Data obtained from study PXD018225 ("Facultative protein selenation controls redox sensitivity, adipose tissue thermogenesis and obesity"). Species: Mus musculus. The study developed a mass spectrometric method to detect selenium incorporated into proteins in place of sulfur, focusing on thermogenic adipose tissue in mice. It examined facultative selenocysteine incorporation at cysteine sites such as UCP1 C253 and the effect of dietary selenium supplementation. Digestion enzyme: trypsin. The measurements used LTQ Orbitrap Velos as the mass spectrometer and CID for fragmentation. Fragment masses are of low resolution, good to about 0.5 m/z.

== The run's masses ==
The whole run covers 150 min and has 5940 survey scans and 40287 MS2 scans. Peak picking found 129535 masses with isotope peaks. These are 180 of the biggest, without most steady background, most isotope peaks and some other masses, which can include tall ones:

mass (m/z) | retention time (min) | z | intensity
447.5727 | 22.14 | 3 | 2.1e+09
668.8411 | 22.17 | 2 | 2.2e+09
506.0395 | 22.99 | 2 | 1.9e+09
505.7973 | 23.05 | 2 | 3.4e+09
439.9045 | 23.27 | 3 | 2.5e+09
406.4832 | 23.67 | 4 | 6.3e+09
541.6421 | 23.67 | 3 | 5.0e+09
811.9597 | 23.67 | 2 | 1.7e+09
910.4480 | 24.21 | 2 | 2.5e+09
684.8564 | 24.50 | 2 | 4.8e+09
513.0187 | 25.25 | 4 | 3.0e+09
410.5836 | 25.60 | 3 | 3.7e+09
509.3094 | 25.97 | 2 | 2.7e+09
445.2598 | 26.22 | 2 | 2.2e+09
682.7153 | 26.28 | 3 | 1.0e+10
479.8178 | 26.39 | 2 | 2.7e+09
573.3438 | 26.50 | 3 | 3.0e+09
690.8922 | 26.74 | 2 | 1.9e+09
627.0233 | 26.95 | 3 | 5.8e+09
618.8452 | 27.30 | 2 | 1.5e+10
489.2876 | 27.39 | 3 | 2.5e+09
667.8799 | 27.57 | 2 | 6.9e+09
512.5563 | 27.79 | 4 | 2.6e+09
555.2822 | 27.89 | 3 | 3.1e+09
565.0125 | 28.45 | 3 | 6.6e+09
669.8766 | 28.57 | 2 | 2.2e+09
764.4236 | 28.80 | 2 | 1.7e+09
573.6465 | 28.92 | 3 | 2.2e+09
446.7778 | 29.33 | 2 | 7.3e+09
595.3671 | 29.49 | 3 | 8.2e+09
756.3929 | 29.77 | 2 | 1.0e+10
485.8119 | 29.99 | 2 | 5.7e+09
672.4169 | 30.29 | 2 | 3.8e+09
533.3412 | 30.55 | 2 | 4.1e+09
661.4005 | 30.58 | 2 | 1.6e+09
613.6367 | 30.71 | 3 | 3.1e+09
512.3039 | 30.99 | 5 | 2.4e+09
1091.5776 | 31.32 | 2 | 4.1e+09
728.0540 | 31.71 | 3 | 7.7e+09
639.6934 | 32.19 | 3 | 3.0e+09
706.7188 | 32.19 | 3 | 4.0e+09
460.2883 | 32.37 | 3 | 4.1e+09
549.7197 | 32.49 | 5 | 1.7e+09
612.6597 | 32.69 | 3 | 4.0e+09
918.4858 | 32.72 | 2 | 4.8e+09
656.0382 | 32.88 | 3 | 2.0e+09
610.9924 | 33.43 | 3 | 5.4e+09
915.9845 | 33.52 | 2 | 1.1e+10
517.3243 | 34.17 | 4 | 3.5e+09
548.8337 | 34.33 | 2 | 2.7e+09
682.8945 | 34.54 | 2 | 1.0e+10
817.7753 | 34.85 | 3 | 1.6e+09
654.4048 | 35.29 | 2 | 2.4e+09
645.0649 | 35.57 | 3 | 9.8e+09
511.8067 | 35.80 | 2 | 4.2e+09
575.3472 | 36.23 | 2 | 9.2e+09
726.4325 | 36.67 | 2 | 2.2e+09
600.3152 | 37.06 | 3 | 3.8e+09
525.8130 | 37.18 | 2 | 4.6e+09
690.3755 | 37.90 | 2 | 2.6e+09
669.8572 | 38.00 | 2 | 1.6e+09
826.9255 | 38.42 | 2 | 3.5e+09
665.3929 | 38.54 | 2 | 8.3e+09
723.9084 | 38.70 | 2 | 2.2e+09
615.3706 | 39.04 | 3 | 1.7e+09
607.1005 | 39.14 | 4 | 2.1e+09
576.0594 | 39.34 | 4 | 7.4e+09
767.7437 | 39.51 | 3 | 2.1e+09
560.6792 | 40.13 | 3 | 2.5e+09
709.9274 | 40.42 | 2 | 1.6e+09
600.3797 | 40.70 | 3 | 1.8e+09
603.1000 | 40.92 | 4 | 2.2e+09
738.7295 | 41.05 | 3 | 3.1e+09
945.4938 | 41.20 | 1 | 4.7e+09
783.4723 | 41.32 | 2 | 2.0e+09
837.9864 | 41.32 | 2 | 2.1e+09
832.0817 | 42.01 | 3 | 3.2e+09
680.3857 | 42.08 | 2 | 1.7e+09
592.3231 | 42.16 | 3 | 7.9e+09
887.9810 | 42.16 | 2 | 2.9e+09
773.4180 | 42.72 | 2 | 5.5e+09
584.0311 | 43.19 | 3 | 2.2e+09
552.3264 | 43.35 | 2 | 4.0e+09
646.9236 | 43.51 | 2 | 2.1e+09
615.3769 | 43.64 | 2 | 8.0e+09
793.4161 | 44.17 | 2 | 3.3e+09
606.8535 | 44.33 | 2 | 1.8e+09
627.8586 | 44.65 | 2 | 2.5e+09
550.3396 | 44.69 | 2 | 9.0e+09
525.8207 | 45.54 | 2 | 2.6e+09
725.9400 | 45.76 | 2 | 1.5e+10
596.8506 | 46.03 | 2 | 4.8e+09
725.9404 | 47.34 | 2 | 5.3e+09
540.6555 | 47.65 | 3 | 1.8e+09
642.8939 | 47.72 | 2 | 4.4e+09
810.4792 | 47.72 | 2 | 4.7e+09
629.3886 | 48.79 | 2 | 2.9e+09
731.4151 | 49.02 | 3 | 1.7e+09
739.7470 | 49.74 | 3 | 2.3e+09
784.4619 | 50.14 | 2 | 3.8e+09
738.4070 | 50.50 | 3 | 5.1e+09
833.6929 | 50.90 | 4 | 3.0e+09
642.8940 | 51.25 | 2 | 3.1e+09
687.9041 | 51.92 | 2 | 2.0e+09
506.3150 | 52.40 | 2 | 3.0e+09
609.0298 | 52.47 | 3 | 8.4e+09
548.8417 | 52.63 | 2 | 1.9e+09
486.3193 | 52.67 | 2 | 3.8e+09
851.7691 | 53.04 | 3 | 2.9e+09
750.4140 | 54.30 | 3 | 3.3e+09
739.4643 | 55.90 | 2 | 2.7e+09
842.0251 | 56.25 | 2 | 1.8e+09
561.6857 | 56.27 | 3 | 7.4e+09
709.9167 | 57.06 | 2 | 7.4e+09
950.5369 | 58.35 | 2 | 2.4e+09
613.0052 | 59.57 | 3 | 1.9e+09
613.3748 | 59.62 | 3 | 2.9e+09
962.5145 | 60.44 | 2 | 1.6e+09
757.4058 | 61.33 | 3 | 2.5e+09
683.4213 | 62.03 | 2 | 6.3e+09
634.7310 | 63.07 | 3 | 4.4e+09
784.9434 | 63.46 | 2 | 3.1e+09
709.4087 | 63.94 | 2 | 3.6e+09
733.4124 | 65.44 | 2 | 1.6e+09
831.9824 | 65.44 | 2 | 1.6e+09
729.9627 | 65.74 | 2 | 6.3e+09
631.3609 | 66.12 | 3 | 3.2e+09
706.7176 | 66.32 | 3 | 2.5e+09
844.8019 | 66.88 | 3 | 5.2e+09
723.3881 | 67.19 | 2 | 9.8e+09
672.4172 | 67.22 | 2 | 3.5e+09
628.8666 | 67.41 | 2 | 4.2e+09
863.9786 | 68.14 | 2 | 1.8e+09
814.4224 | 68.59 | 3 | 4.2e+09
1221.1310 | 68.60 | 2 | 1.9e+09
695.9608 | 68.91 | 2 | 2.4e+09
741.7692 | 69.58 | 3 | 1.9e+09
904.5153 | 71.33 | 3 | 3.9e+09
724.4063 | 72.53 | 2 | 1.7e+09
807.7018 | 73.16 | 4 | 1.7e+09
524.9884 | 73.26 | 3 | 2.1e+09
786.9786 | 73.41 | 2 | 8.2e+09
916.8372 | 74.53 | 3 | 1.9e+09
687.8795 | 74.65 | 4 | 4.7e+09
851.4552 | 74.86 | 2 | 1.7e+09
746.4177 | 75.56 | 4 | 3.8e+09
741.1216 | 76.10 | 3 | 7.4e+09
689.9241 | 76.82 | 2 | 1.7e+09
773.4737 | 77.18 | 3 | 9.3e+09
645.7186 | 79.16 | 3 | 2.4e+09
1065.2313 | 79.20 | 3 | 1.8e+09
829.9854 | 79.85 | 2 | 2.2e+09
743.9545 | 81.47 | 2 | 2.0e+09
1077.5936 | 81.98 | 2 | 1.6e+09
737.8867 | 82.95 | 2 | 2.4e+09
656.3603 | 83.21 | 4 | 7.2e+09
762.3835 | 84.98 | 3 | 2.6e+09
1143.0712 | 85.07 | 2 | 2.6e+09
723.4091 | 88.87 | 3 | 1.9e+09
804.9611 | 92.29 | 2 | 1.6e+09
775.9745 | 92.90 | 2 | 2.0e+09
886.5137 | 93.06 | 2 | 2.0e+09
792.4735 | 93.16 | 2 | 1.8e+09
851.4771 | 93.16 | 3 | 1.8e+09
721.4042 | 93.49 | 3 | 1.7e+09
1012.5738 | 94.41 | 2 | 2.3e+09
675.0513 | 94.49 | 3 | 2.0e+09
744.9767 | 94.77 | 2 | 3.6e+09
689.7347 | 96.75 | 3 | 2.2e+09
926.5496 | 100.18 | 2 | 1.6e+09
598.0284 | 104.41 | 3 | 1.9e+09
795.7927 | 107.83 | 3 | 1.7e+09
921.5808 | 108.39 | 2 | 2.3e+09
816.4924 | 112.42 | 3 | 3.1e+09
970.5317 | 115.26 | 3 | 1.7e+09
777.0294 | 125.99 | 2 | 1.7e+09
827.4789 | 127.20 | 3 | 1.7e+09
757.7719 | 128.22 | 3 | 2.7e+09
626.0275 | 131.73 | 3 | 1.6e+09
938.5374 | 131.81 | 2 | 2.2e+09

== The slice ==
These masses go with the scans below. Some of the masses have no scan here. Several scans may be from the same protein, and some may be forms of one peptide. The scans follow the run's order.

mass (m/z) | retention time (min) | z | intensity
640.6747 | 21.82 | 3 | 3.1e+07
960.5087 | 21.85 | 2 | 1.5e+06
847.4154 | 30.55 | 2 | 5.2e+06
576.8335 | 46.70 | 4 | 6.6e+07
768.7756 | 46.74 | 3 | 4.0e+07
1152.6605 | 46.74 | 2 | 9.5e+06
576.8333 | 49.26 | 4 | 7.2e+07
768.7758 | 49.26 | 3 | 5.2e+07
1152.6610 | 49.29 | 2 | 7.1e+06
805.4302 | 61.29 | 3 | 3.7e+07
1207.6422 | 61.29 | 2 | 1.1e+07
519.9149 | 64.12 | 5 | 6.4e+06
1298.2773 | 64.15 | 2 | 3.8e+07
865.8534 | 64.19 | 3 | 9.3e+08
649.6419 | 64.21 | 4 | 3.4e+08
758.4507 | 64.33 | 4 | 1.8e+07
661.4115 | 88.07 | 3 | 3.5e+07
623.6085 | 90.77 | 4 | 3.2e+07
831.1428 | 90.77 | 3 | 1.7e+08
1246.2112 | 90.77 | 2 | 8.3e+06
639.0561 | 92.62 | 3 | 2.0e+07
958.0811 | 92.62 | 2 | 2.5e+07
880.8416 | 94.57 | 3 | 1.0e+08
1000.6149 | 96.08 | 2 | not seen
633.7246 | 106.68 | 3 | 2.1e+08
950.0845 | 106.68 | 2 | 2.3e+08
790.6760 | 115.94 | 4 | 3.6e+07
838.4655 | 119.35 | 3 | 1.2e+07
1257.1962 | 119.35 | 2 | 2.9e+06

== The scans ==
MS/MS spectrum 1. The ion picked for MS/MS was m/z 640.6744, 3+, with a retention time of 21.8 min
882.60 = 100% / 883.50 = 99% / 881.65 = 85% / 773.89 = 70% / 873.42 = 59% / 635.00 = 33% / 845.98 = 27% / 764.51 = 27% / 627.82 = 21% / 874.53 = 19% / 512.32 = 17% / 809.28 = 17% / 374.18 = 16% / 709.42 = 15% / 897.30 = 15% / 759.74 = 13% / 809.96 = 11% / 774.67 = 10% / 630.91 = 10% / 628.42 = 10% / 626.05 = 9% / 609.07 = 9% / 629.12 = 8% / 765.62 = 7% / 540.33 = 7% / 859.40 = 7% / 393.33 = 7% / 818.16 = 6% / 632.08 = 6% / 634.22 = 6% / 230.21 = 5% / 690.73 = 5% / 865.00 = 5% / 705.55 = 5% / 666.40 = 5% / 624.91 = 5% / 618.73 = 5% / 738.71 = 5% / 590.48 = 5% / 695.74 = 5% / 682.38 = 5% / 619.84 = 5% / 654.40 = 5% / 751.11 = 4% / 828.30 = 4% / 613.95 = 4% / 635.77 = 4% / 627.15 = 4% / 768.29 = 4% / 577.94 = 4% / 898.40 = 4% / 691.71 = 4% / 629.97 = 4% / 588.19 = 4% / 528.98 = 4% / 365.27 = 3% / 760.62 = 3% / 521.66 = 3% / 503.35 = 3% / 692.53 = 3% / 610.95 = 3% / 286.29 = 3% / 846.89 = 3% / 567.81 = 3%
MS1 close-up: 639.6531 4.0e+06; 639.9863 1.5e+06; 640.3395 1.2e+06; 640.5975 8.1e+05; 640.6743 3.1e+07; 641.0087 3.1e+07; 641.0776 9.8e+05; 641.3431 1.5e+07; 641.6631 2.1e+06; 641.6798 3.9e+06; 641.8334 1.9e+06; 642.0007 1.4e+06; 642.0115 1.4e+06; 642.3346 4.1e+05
Annotation: 374.18 y3 +AQR | 666.40 y5 +YE | 764.51 y10++ | 393.33 b1 +[+229.1629]-Y | 540.33 b2 +F | 654.40 b3 +N | 768.29 b4 +N | 897.30 b5 +E | 627.82 b6++ +K[+229.1629] | 709.42 b7++ +Y | 773.89 b8++ +E | 809.28 b9++ +A | 873.42 b10++ +Q | 365.27 a1 | 512.32 y6++ or a2 | 635.00 p-H2O+++ | 898.40 b5 isotope
Top hit: [+229.1629]-YFNNEK[+229.1629]YEAQR - 99%

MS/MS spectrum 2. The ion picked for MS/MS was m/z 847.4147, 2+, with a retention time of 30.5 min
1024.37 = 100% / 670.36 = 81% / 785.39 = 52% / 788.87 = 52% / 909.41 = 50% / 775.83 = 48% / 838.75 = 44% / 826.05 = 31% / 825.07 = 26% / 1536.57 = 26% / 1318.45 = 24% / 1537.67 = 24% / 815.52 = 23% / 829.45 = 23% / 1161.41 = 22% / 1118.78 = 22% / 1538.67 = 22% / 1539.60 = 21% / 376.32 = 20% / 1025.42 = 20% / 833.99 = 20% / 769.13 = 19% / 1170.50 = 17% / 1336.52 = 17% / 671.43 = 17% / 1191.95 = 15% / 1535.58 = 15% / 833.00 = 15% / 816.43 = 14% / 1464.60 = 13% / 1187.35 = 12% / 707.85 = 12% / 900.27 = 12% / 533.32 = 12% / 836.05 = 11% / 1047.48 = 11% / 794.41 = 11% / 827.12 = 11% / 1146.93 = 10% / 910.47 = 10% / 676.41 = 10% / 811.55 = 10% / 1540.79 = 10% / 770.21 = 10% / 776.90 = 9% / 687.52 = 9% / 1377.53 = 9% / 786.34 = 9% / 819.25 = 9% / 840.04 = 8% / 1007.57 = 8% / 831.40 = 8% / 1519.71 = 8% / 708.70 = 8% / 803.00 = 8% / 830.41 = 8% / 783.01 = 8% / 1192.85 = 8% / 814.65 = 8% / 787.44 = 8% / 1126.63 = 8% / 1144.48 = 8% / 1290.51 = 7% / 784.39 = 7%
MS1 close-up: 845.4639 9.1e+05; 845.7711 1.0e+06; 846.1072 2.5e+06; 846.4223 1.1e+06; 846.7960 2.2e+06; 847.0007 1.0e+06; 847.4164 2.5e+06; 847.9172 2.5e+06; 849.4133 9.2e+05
Annotation: 670.36 y3 +YMK[+229.1629] | 785.39 y4 +D | 900.27 y5 +D | 1047.48 y6 +F | 1161.41 y7 +N | 1377.53 y9 +SE | 533.32 b3 +[+229.1629]-SSE | 794.41 b5 +NF | 909.41 b6 +D | 1024.37 b7 +D | 1187.35 b8 +Y | 1318.45 b9 +M | 1144.48 y7-NH3 | 1170.50 b8-NH3 | 376.32 y1 or a2 | 838.75 p-H2O++ | 671.43 y3 isotope | 786.34 y4 isotope | 910.47 b6 isotope | 1025.42 b7 isotope
Top hit: [+229.1629]-SSENFDDYMK[+229.1629] - 99%

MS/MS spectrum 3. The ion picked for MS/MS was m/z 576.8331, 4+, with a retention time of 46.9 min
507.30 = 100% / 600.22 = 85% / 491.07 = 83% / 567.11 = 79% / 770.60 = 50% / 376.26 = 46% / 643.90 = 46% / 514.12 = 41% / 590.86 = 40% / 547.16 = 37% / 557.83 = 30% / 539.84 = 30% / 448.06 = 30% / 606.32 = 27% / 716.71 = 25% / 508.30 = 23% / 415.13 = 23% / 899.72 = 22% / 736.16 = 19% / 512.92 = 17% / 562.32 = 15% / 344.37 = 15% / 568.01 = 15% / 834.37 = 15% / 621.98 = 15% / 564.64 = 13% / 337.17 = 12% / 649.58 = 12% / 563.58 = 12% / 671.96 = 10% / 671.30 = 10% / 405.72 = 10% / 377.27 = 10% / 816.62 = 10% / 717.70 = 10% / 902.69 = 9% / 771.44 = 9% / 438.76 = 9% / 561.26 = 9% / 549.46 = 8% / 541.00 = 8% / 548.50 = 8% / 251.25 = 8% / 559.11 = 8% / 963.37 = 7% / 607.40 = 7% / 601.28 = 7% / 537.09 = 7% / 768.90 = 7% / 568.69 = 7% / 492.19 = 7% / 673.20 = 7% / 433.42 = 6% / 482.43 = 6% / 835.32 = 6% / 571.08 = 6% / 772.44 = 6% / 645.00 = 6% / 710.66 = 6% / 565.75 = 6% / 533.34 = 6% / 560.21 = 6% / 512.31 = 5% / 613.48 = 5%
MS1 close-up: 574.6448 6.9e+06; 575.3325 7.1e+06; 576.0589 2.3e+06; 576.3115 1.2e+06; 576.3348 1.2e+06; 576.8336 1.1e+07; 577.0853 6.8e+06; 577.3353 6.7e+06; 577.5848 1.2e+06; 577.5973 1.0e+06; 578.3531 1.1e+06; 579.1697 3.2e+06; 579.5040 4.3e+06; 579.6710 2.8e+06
Annotation: 376.26 y1 +K[+229.1629] | 507.30 y2 +M | 606.32 y3 +V | 834.37 y4 +C[+125.0477] | 963.37 y5 +E | 482.43 y5++ | 816.62 y9++ | 902.69 y11++ +GD | 251.25 b2++ +[+229.1629]-RD | 337.17 b4++ +GD | 621.98 b7++ +K[+229.1629]LV | 415.13 b7+++ | 671.30 b8++ +V | 736.16 b9++ +E | 491.07 b9+++ | 567.11 b10+++ +C[+125.0477] | 899.72 b11++ +V | 600.22 b11+++ | 643.90 b12+++ +M | 377.27 y1 isotope | 508.30 y2 isotope | 607.40 y3 isotope | 835.32 y4 isotope
Top hit: [+229.1629]-RDGDK[+229.1629]LVVEC[+125.0477]VMK[+229.1629] - 99%

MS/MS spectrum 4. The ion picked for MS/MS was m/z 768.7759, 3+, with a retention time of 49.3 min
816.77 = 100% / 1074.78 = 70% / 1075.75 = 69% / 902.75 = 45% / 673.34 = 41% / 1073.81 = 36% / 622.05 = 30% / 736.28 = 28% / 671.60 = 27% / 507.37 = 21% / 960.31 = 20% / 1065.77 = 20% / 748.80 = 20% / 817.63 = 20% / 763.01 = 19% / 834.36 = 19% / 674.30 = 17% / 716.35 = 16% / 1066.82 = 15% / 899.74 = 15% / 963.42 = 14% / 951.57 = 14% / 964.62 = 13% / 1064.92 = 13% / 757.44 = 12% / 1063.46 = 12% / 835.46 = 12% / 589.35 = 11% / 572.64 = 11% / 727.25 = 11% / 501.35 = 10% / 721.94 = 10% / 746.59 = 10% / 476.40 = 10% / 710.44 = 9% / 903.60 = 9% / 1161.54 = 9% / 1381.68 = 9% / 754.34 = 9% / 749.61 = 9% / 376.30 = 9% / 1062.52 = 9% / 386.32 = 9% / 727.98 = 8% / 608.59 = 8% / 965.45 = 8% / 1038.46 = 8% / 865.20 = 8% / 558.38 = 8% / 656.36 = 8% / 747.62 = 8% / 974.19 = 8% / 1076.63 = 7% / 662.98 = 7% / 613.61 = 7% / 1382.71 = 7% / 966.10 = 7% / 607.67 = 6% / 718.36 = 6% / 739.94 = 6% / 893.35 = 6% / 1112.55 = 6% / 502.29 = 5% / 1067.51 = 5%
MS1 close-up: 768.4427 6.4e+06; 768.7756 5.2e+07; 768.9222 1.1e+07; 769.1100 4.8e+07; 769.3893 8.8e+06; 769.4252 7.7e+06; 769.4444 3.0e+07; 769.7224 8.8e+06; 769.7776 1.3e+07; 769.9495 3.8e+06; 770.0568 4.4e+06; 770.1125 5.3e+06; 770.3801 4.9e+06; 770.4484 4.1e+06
Same neutral mass as scan 3, in a different charge state, but 2 min later. The peaks in common include that scan's b9++, b11++, y1, y2, y4, y5, y9++ and y11++.
Annotation: 376.30 y1 +K[+229.1629] | 507.37 y2 +M | 834.36 y4 +C[+125.0477]V | 963.42 y5 +E | 1062.52 y6 +V | 1161.54 y7 +V | 816.77 y9++ +K[+229.1629]L | 902.75 y11++ +GD | 960.31 y12++ +D | 386.32 b1 +[+229.1629]-R | 501.35 b2 +D | 558.38 b3 +G | 673.34 b4 +D | 622.05 b7++ +K[+229.1629]LV | 671.60 b8++ +V | 736.28 b9++ +E | 899.74 b11++ +C[+125.0477]V | 589.35 y3-NH3 | 865.20 y10-H2O++ | 656.36 b4-NH3 | 763.01 p-H2O+++ | 674.30 b4 isotope | 835.46 y4 isotope
Top hit: [+229.1629]-RDGDK[+229.1629]LVVEC[+125.0477]VMK[+229.1629] - 99%

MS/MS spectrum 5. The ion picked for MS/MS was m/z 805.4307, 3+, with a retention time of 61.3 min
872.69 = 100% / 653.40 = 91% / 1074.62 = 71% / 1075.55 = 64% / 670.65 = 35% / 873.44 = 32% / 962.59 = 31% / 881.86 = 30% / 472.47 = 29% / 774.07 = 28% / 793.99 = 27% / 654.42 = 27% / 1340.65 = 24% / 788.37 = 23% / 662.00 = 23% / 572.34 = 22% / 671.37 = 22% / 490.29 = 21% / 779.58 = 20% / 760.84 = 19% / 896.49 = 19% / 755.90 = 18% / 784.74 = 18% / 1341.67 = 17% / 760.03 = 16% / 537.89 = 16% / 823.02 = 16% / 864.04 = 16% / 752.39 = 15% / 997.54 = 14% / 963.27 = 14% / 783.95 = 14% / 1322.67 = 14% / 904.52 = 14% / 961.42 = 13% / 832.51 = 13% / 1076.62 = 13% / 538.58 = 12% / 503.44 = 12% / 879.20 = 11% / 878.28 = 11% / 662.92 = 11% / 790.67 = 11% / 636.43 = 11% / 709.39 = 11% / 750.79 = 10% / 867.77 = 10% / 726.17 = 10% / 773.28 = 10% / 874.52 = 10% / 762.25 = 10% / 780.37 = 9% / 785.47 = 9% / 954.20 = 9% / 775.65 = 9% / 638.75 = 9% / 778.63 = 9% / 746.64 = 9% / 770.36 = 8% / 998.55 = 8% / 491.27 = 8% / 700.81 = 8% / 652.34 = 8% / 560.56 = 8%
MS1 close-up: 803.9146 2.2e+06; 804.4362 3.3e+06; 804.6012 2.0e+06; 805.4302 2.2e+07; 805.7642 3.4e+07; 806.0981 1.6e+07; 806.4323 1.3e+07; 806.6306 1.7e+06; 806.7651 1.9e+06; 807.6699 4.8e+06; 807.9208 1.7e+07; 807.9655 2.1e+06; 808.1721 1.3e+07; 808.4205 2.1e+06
Annotation: 490.29 y2 +NK[+229.1629] | 653.40 y3 +Y | 752.39 y4 +V | 896.49 y6 +GS | 997.54 y7 +T | 1340.65 y10 +PDM | 670.65 y10++ | 755.90 y12++ +GL | 572.34 b4 | 904.52 b8 | 961.42 b9 +G | 1074.62 b10 +L | 537.89 b10++ | 709.39 b13++ +PDM | 760.03 b14++ +T | 788.37 b15++ +G | 823.02 b16-H2O++ | 872.69 b17-H2O++ | 962.59 y17-H2O++ or b18++ | 491.27 y2 isotope | 654.42 y3 isotope | 998.55 y7 isotope | 1341.67 y10 isotope
Top hit: [+229.1629]-GVSVSSGTGLPDMTGSVYNK[+229.1629] - 99%

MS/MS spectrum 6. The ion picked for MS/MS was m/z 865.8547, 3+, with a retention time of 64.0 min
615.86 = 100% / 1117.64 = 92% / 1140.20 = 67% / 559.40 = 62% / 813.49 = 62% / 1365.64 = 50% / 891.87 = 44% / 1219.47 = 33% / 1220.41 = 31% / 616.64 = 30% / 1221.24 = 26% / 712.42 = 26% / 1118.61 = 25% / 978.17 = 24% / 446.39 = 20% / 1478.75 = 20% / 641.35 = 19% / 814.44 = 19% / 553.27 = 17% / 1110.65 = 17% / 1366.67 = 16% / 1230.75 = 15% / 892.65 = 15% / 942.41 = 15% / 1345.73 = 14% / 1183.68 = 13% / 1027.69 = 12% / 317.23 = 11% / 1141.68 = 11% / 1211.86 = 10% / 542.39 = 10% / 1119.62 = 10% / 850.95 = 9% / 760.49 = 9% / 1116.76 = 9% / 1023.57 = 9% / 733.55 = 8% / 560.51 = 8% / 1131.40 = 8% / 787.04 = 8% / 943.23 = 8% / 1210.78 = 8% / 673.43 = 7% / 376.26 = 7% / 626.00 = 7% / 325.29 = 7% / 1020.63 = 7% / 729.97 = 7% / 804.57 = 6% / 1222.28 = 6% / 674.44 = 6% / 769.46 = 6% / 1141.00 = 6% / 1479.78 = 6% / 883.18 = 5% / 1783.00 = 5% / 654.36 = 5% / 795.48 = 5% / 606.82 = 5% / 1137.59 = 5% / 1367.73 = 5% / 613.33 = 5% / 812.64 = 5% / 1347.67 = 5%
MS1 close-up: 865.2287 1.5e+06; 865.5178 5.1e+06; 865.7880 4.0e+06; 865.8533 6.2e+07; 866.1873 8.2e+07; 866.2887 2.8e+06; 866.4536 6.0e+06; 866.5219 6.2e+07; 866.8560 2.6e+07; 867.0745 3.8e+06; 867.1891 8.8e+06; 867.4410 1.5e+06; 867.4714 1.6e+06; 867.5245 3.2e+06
Annotation: 376.26 y1 +K[+229.1629] | 733.55 y2 +K[+229.1629] | 804.57 y3 +A | 446.39 y4++ +S | 1020.63 y5 +E | 1117.64 y6 +P | 559.40 y6++ | 1230.75 y7 +L | 615.86 y7++ | 1345.73 y8 +D | 673.43 y8++ | 729.97 y9++ +L | 787.04 y10++ +N | 1783.00 y12 +PL | 891.87 y12++ | 942.41 y13++ +T | 978.17 y14++ +A | 1027.69 y15++ +V | 1140.20 y17++ +PQ | 760.49 y17+++ | 317.23 b1 +[+229.1629]-S | 542.39 b3 +PQ | 641.35 b4 +V | 712.42 b5 +A | 813.49 b6 +T | 1023.57 b8 +PL | 1137.59 b9 +N | 626.00 b10++ +L | 1365.64 b11 +D | 1478.75 b12 +L | 1110.65 b17++ | 883.18 y12-H2O++ | 795.48 b6-H2O | 1347.67 b11-H2O | 613.33 a4 | 814.44 b6 isotope | 1118.61 y6 isotope | 1366.67 b11 isotope | 1479.78 b12 isotope
Top hit: [+229.1629]-SPQVATPLNLDLPESAK[+229.1629]K[+229.1629] - 99%

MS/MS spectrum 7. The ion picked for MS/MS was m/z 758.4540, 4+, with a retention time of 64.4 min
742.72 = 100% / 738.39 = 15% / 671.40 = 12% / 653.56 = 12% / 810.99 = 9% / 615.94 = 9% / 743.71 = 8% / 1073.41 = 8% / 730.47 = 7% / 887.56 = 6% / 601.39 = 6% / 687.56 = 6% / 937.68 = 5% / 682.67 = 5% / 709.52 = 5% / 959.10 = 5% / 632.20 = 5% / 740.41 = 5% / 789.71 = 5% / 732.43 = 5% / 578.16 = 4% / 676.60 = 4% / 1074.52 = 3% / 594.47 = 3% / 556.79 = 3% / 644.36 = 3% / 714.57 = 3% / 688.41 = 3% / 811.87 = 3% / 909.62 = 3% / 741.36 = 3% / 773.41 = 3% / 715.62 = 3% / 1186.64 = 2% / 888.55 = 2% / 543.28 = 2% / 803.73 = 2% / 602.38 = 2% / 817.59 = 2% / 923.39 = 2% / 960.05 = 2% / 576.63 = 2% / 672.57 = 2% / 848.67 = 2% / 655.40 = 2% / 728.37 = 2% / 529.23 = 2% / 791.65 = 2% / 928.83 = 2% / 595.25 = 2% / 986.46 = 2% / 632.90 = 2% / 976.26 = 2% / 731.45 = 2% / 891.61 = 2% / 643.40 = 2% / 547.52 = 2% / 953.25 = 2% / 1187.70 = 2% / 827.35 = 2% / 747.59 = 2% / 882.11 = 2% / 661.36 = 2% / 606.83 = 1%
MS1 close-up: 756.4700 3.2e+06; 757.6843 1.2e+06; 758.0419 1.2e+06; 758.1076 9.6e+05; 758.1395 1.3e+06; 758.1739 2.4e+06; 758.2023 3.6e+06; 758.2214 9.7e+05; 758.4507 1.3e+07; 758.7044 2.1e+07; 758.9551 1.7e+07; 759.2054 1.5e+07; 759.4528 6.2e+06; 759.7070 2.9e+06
Annotation: 601.39 y5 | 773.41 y7 +GD | 887.56 y8 +N | 1186.64 y11 +ISV | 615.94 b11+++ | 653.56 b12+++ +I | 810.99 b17+++ | 602.38 y5 isotope | 888.55 y8 isotope | 1187.70 y11 isotope
Top hit: [+229.1629]-K[+229.1629]VAGMAK[+229.1629]PNM[+15.9949]IISVNGDLVTIR - 70%; else [+229.1629]-K[+229.1629]VAGM[+15.9949]AK[+229.1629]PNMIISVNGDLVTIR - 30%

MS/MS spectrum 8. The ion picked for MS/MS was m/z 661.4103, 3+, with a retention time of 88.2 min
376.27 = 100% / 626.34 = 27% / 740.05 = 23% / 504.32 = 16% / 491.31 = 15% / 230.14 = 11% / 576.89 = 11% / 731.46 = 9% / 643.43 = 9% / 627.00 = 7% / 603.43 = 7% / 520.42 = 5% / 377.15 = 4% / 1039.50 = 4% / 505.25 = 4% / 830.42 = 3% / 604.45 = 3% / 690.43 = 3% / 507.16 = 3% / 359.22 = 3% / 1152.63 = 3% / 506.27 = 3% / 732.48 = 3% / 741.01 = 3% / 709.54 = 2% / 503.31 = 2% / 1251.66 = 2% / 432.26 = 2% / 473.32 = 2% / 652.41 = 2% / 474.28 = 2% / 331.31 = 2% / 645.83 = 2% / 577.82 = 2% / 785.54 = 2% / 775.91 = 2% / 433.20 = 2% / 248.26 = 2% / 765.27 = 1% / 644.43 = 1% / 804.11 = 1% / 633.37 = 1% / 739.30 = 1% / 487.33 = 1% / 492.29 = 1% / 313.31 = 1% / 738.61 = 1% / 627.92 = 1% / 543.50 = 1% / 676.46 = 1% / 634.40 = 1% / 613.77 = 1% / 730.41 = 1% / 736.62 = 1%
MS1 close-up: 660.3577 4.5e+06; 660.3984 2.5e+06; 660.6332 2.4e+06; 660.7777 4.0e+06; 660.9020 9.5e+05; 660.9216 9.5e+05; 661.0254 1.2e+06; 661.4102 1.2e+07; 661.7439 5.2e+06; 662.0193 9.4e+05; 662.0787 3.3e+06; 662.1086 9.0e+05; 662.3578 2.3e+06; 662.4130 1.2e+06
Annotation: 376.27 y1 +K[+229.1629] | 504.32 y2 +Q | 603.43 y3 +V | 731.46 y4 +Q | 830.42 y5 +V | 1039.50 b9 | 520.42 b9++ | 1152.63 b10 +L | 576.89 b10++ | 1251.66 b11 +V | 690.43 b12++ +Q | 740.05 b13++ +V | 359.22 y1-NH3 | 626.34 b11++ or b4-H2O | 377.15 y1 isotope | 505.25 y2 isotope | 732.48 y4 isotope
Top hit: [+229.1629]-SIITLD[-18.0106]GGALVQVQK[+229.1629] - 75%; else [+229.1629]-SIIT[-18.0106]LDGGALVQVQK[+229.1629] - 5%; else another sequence or form - 20%

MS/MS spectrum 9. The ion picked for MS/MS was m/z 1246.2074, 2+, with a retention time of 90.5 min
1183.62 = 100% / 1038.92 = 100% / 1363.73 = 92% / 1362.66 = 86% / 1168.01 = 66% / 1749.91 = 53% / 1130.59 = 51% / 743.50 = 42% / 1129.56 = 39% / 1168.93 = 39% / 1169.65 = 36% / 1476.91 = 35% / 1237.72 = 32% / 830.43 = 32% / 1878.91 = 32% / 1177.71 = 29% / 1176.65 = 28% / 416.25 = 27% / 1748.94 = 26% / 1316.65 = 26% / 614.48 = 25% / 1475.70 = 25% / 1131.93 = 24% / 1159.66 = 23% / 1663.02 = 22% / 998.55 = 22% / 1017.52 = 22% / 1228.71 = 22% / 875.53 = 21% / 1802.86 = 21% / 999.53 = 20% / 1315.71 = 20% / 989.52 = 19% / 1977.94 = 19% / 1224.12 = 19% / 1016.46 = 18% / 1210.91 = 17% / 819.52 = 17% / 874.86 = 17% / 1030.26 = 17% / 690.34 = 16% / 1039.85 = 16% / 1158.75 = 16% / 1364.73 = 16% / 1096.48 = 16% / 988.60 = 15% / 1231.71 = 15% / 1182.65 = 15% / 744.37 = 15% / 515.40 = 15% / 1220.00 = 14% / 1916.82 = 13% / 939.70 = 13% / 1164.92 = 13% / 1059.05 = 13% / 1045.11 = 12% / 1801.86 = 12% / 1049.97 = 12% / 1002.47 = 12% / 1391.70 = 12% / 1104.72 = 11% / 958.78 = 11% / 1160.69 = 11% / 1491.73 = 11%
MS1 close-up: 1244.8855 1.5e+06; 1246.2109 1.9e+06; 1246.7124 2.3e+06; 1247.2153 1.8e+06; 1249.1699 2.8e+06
Annotation: 690.34 y4 | 819.52 y5 +E | 1176.65 y6 +K[+229.1629] | 1362.66 y8 +GE | 1475.70 y9 +I | 1748.94 y11 +SW | 939.70 y12++ +E | 1038.92 y14++ +VV | 416.25 b2 +[+229.1629]-AD | 515.40 b3 +V | 614.48 b4 +V | 743.50 b5 +E | 830.43 b6 +S | 1016.46 b7 +W | 1129.56 b8 +I | 1315.71 b10 +GE | 1801.86 b12 +K[+229.1629]E | 1158.75 y6-H2O | 1159.66 y6-NH3 | 998.55 b7-H2O | 988.60 a7 | 744.37 b5 isotope | 1160.69 y6-NH3 isotope | 1363.73 y8 isotope
Top hit: [+229.1629]-ADVVESWIGEK[+229.1629]ENSLK[+229.1629] - 99%

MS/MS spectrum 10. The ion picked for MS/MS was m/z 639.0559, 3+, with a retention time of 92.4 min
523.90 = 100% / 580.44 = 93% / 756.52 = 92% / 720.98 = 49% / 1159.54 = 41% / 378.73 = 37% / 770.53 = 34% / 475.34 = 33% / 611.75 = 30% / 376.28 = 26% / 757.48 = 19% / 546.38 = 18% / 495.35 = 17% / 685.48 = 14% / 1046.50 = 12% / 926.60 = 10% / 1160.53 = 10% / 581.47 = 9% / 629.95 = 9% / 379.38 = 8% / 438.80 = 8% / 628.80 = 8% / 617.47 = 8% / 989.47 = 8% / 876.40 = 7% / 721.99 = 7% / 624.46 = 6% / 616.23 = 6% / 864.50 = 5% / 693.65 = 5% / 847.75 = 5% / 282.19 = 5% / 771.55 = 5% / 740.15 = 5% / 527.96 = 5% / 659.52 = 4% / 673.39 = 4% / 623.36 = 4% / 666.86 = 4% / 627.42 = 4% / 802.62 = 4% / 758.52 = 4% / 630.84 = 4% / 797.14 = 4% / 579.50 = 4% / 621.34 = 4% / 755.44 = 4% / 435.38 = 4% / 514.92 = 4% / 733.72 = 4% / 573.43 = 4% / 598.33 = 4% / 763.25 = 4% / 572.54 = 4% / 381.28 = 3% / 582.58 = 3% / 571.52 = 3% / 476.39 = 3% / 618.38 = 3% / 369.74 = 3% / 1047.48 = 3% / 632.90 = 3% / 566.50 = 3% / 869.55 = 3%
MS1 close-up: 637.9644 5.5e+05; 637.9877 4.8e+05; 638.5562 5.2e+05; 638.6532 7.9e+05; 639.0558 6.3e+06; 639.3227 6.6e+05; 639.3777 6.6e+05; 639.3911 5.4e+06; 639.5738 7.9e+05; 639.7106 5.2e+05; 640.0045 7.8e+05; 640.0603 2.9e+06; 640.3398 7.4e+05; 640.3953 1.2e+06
Annotation: 376.28 y1 +K[+229.1629] | 475.34 y2 +V | 546.38 y3 +A | 659.52 y4 +L | 756.52 y5 +P | 378.73 y5++ | 869.55 y6 +L | 926.60 y7 +G | 763.25 b6 | 876.40 b7 +I | 438.80 b7++ | 989.47 b8 +L | 495.35 b8++ | 1046.50 b9 +G | 523.90 b9++ | 1159.54 b10 +L | 580.44 b10++ | 628.80 b11++ +P | 685.48 b12++ +L | 720.98 b13++ +A | 770.53 b14++ +V | 476.39 y2 isotope | 757.48 y5 isotope | 1047.48 b9 isotope | 1160.53 b10 isotope
Top hit: [+229.1629]-GNM[+15.9949]GTGILGLPLAVK[+229.1629] - 99%

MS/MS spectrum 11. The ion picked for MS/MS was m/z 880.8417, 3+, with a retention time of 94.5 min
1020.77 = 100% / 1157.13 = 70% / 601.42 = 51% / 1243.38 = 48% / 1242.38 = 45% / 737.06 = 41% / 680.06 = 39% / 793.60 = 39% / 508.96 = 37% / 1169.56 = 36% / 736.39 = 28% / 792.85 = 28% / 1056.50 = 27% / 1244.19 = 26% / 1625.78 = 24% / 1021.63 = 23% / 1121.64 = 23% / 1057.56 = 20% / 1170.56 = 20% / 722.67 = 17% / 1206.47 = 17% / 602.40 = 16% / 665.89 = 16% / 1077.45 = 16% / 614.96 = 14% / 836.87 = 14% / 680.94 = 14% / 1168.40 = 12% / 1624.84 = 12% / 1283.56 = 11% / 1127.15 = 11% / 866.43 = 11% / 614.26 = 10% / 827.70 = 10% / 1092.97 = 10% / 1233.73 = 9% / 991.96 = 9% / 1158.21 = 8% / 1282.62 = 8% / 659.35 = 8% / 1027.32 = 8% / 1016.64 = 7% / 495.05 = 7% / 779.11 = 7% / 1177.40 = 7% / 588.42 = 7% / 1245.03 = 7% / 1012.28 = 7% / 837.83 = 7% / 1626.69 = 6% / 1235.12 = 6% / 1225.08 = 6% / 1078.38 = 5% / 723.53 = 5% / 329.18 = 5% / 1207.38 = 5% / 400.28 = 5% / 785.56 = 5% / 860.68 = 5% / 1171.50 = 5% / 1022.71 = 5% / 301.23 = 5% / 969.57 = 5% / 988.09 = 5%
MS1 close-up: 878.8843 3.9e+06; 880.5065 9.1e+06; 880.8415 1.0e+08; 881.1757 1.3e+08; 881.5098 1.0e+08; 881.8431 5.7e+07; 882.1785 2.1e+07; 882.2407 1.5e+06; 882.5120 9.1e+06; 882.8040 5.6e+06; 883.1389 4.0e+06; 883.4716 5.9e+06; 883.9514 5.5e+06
Annotation: 601.42 y5 | 969.57 y9 | 1056.50 y10 +S | 1169.56 y11 +I | 1282.62 y12 +I | 1624.84 y15 +PNM | 991.96 y16++ +K[+229.1629] | 1027.32 y17++ +A | 1092.97 y18++ +M | 1157.13 y20++ +AG | 329.18 b1 +[+229.1629]-V | 400.28 b2 +A | 588.42 b4 +GM | 659.35 b5 +A | 1016.64 b6 +K[+229.1629] | 508.96 b6++ | 614.26 b8++ +PN | 680.06 b9++ +M | 736.39 b10++ +I | 792.85 b11++ +I | 836.87 b12++ +S | 1020.77 b16++ | 1077.45 b17++ +L | 1177.40 b19++ +VT | 1233.73 b20++ +I | 827.70 b12-H2O++ | 602.40 y5 isotope | 1057.56 y10 isotope | 1170.56 y11 isotope
Top hit: [+229.1629]-VAGMAK[+229.1629]PNMIISVN[-17.0265]GDLVTIR - 70%; else another sequence or form - 30%

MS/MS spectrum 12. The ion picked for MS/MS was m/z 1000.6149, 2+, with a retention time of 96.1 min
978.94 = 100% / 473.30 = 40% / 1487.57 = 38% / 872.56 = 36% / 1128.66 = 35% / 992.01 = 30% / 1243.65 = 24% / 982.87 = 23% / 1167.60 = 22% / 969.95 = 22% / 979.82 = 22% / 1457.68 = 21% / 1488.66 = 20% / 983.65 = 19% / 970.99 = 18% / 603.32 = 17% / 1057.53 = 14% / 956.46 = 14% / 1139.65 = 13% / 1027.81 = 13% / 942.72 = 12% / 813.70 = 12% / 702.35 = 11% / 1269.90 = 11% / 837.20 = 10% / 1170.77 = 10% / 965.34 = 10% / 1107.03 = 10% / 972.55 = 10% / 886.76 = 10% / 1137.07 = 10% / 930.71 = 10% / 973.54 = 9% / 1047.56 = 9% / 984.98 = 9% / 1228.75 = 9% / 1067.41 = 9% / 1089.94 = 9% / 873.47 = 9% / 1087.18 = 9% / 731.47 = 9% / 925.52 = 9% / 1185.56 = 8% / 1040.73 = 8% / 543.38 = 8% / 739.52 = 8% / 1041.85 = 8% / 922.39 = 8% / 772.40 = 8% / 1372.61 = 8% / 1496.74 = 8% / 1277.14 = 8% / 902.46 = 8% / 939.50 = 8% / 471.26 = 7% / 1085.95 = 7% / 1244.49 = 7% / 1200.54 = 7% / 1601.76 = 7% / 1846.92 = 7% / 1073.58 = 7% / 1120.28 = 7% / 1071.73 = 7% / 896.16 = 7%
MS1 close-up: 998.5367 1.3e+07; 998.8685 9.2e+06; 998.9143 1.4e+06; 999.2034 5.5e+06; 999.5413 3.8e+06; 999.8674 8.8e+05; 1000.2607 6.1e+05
Annotation: 603.32 y3 +VQK[+229.1629] | 731.47 y4 +Q | 1071.73 y8 | 1128.66 y9 +G | 1243.65 y10 +D | 1457.68 y12 +TL | 543.38 b3 +[+229.1629]-SII | 872.56 b6 +TLD | 1057.53 b9 +GGA | 1170.77 b10 +L | 1496.74 b13 +VQV | 925.52 y6-H2O | 739.52 b5-H2O | 873.47 b6 isotope | 1244.49 y10 isotope
Top hit: [+229.1629]-SIITLDGGALVQVQK[+229.1629] - 99%

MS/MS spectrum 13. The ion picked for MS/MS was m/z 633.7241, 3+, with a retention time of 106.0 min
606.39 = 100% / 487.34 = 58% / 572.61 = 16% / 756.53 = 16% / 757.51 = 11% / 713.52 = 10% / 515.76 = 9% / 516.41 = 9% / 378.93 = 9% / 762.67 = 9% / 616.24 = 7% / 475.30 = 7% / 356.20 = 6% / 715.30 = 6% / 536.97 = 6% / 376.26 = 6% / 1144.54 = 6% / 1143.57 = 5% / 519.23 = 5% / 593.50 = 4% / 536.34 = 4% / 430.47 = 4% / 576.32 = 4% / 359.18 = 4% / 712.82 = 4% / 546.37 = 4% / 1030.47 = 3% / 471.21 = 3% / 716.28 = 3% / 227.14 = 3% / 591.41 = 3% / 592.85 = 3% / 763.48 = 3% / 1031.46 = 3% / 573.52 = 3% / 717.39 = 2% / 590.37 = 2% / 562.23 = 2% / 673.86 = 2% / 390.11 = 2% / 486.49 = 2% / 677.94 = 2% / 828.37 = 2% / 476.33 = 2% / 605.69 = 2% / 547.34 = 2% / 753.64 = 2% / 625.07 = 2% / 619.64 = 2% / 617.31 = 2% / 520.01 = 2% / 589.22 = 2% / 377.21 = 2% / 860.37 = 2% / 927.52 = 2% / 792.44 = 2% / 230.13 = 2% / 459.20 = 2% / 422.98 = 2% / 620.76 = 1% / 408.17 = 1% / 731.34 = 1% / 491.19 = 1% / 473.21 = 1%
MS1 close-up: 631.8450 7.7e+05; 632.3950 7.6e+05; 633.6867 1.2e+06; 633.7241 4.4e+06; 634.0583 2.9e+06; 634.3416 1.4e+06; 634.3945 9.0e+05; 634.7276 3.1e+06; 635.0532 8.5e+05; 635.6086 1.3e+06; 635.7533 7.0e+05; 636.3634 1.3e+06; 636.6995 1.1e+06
Against scan 10, this peptide measures about 16.00 Da lighter. The peaks in common include that scan's y1, y2, y3, y5 and y5++. Moved by the same mass, divided by the ion's charge: that scan's b8++ to 487.34, b9 to 1030.47, b9++ to 515.76, b10 to 1143.57, b10++ to 572.61.
Annotation: 376.26 y1 +K[+229.1629] | 475.30 y2 +V | 546.37 y3 +A | 756.53 y5 +PL | 378.93 y5++ | 487.34 b8++ | 1030.47 b9 +G | 515.76 b9++ | 1143.57 b10 +L | 572.61 b10++ | 762.67 b14++ | 359.18 y1-NH3 | 377.21 y1 isotope | 476.33 y2 isotope | 1031.46 b9 isotope
Top hit: [+229.1629]-GNMGTGILGLPLAVK[+229.1629] - 90%

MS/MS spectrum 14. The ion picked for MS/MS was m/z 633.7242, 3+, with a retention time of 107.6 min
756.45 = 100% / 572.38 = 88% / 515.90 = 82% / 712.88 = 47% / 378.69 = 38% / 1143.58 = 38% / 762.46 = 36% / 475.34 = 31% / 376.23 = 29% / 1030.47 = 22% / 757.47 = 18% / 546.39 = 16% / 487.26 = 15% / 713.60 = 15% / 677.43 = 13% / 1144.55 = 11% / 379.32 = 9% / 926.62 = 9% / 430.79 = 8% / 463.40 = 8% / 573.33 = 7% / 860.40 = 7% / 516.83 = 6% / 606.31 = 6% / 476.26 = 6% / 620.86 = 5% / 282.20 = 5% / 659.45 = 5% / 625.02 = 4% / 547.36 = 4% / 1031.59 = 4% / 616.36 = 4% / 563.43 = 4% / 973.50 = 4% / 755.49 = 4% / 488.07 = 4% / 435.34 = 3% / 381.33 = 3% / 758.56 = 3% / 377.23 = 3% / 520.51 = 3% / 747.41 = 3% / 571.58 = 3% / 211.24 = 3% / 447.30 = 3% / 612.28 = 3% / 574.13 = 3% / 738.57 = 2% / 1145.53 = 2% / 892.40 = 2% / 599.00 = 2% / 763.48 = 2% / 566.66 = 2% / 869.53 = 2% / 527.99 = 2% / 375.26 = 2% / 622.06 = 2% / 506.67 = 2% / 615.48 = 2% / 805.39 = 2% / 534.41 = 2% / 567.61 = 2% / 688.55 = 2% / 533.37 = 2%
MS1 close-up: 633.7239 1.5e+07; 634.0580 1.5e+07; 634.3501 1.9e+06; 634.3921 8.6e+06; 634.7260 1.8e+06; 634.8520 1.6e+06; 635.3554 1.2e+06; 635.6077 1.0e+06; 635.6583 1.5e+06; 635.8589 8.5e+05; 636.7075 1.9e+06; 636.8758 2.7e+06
Same precursor as scan 13, but 2 min later. The peaks in common include that scan's b10, b10++, b14++, y1, y2, y3, y5 and y5++.
Annotation: 376.23 y1 +K[+229.1629] | 475.34 y2 +V | 546.39 y3 +A | 659.45 y4 +L | 756.45 y5 +P | 378.69 y5++ | 869.53 y6 +L | 435.34 y6++ | 926.62 y7 +G | 520.51 y8++ +L | 747.41 b6 | 860.40 b7 +I | 430.79 b7++ | 973.50 b8 +L | 487.26 b8++ | 1030.47 b9 +G | 515.90 b9++ | 1143.58 b10 +L | 572.38 b10++ | 620.86 b11++ +P | 677.43 b12++ +L | 712.88 b13++ +A | 762.46 b14++ +V | 377.23 y1 isotope | 476.26 y2 isotope | 547.36 y3 isotope | 757.47 y5 isotope | 1031.59 b9 isotope | 1144.55 b10 isotope
Top hit: [+229.1629]-GNMGTGILGLPLAVK[+229.1629] - 99%

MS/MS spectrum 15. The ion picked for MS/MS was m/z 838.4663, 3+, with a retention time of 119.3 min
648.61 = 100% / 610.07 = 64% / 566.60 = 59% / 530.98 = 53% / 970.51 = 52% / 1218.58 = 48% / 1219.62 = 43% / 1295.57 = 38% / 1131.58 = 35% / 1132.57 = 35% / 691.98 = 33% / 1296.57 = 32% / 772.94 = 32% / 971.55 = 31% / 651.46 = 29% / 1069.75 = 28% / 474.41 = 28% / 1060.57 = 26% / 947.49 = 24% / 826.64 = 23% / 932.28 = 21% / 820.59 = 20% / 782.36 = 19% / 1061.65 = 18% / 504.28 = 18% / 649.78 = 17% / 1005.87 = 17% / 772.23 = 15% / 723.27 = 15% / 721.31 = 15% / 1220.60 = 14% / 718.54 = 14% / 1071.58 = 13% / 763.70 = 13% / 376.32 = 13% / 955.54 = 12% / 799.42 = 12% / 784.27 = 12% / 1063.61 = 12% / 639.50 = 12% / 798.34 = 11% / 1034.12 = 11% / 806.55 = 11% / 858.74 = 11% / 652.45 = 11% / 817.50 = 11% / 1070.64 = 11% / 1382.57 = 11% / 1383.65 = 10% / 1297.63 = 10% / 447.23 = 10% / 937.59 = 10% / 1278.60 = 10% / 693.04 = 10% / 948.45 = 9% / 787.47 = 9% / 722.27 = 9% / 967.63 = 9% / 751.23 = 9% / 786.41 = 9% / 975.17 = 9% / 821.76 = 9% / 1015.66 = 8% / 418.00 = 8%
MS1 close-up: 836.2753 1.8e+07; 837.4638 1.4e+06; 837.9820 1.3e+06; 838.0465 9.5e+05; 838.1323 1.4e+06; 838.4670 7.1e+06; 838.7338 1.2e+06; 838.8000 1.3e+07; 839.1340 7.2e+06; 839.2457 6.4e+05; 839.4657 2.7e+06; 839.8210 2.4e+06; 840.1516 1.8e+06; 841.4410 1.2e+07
Annotation: 376.32 y1 +K[+229.1629] | 447.23 y2 +A | 504.28 y3 +G | 651.46 y4 +F | 798.34 y5 +F | 970.51 y7 +N[+0.9840]G | 1295.57 y10 +PEV | 648.61 y10++ | 1382.57 y11 +S | 691.98 y11++ | 721.31 b4 | 947.49 b6 +IL | 1060.57 b7 +L | 530.98 b7++ | 1131.58 b8 +A | 1218.58 b9 +S | 610.07 b9++ | 858.74 b14++ | 932.28 b15++ +F | 1069.75 b18++ +FGA | 1278.60 y10-NH3 | 652.45 y4 isotope | 722.27 b4 isotope | 948.45 b6 isotope | 971.55 y7 isotope | 1061.65 b7 isotope | 1219.62 b9 isotope | 1296.57 y10 isotope | 1383.65 y11 isotope
Top hit: [+229.1629]-AEYQILLASPEVN[+0.9840]GFFGAK[+229.1629] - 95%

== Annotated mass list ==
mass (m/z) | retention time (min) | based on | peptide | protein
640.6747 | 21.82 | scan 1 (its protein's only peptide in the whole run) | [+229.1629]-YFNNEK[+229.1629]YEAQR | Abcb7 (rests on one peptide)
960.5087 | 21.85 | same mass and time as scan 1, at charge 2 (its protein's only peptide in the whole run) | [+229.1629]-YFNNEK[+229.1629]YEAQR | Abcb7 (rests on one peptide)
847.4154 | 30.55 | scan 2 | [+229.1629]-SSENFDDYMK[+229.1629] | Fabp4
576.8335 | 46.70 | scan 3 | [+229.1629]-RDGDK[+229.1629]LVVEC[+125.0477]VMK[+229.1629] | Fabp4
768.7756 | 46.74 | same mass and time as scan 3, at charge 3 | [+229.1629]-RDGDK[+229.1629]LVVEC[+125.0477]VMK[+229.1629] | Fabp4
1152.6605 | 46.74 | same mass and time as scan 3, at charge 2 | [+229.1629]-RDGDK[+229.1629]LVVEC[+125.0477]VMK[+229.1629] | Fabp4
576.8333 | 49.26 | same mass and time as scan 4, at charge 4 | [+229.1629]-RDGDK[+229.1629]LVVEC[+125.0477]VMK[+229.1629] | Fabp4
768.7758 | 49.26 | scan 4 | [+229.1629]-RDGDK[+229.1629]LVVEC[+125.0477]VMK[+229.1629] | Fabp4
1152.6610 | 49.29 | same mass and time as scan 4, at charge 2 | [+229.1629]-RDGDK[+229.1629]LVVEC[+125.0477]VMK[+229.1629] | Fabp4
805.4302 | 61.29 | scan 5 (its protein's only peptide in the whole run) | [+229.1629]-GVSVSSGTGLPDMTGSVYNK[+229.1629] | Ubap2 (rests on one peptide)
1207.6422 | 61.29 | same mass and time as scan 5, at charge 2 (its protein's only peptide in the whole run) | [+229.1629]-GVSVSSGTGLPDMTGSVYNK[+229.1629] | Ubap2 (rests on one peptide)
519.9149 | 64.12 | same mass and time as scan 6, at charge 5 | [+229.1629]-SPQVATPLNLDLPESAK[+229.1629]K[+229.1629] | Slc36a2
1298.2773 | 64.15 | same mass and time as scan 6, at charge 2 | [+229.1629]-SPQVATPLNLDLPESAK[+229.1629]K[+229.1629] | Slc36a2
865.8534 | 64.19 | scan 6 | [+229.1629]-SPQVATPLNLDLPESAK[+229.1629]K[+229.1629] | Slc36a2
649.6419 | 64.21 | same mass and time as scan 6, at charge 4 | [+229.1629]-SPQVATPLNLDLPESAK[+229.1629]K[+229.1629] | Slc36a2
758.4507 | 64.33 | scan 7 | [+229.1629]-K[+229.1629]VAGMAK[+229.1629]PNM[+15.9949]IISVNGDLVTIR (site uncertain) | Fabp4
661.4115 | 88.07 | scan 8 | [+229.1629]-SIITLD[-18.0106]GGALVQVQK[+229.1629] (site uncertain) | Fabp4
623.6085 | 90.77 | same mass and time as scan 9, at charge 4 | [+229.1629]-ADVVESWIGEK[+229.1629]ENSLK[+229.1629] | Sptan1
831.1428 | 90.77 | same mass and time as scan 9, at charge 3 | [+229.1629]-ADVVESWIGEK[+229.1629]ENSLK[+229.1629] | Sptan1
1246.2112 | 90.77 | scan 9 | [+229.1629]-ADVVESWIGEK[+229.1629]ENSLK[+229.1629] | Sptan1
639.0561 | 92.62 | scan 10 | [+229.1629]-GNM[+15.9949]GTGILGLPLAVK[+229.1629] | Slc36a2
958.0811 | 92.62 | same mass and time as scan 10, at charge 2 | [+229.1629]-GNM[+15.9949]GTGILGLPLAVK[+229.1629] | Slc36a2
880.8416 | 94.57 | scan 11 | [+229.1629]-VAGMAK[+229.1629]PNMIISVN[-17.0265]GDLVTIR (uncertain) | Fabp4, if the peptide is right
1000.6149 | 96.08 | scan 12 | [+229.1629]-SIITLDGGALVQVQK[+229.1629] | Fabp4
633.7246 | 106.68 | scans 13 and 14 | [+229.1629]-GNMGTGILGLPLAVK[+229.1629] | Slc36a2
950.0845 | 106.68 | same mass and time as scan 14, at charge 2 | [+229.1629]-GNMGTGILGLPLAVK[+229.1629] | Slc36a2
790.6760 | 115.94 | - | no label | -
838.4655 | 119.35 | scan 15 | [+229.1629]-AEYQILLASPEVN[+0.9840]GFFGAK[+229.1629] | Pgs1
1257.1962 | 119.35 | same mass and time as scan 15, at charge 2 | [+229.1629]-AEYQILLASPEVN[+0.9840]GFFGAK[+229.1629] | Pgs1

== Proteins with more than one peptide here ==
- Scans 2, 3, 4, 7, 8 and 12: 4 peptides of Fatty acid-binding protein, adipocyte (Fabp4, P04117). These scans cover residues 13-22, 32-53, 83-97 and 109-121 of its 132 residues. Scan 11 may belong here too.
- Scans 6, 10, 13 and 14: 2 peptides of Proton-coupled amino acid transporter 2 (Slc36a2, Q8BHK3). These scans cover residues 9-26 and 61-75 of its 478 residues.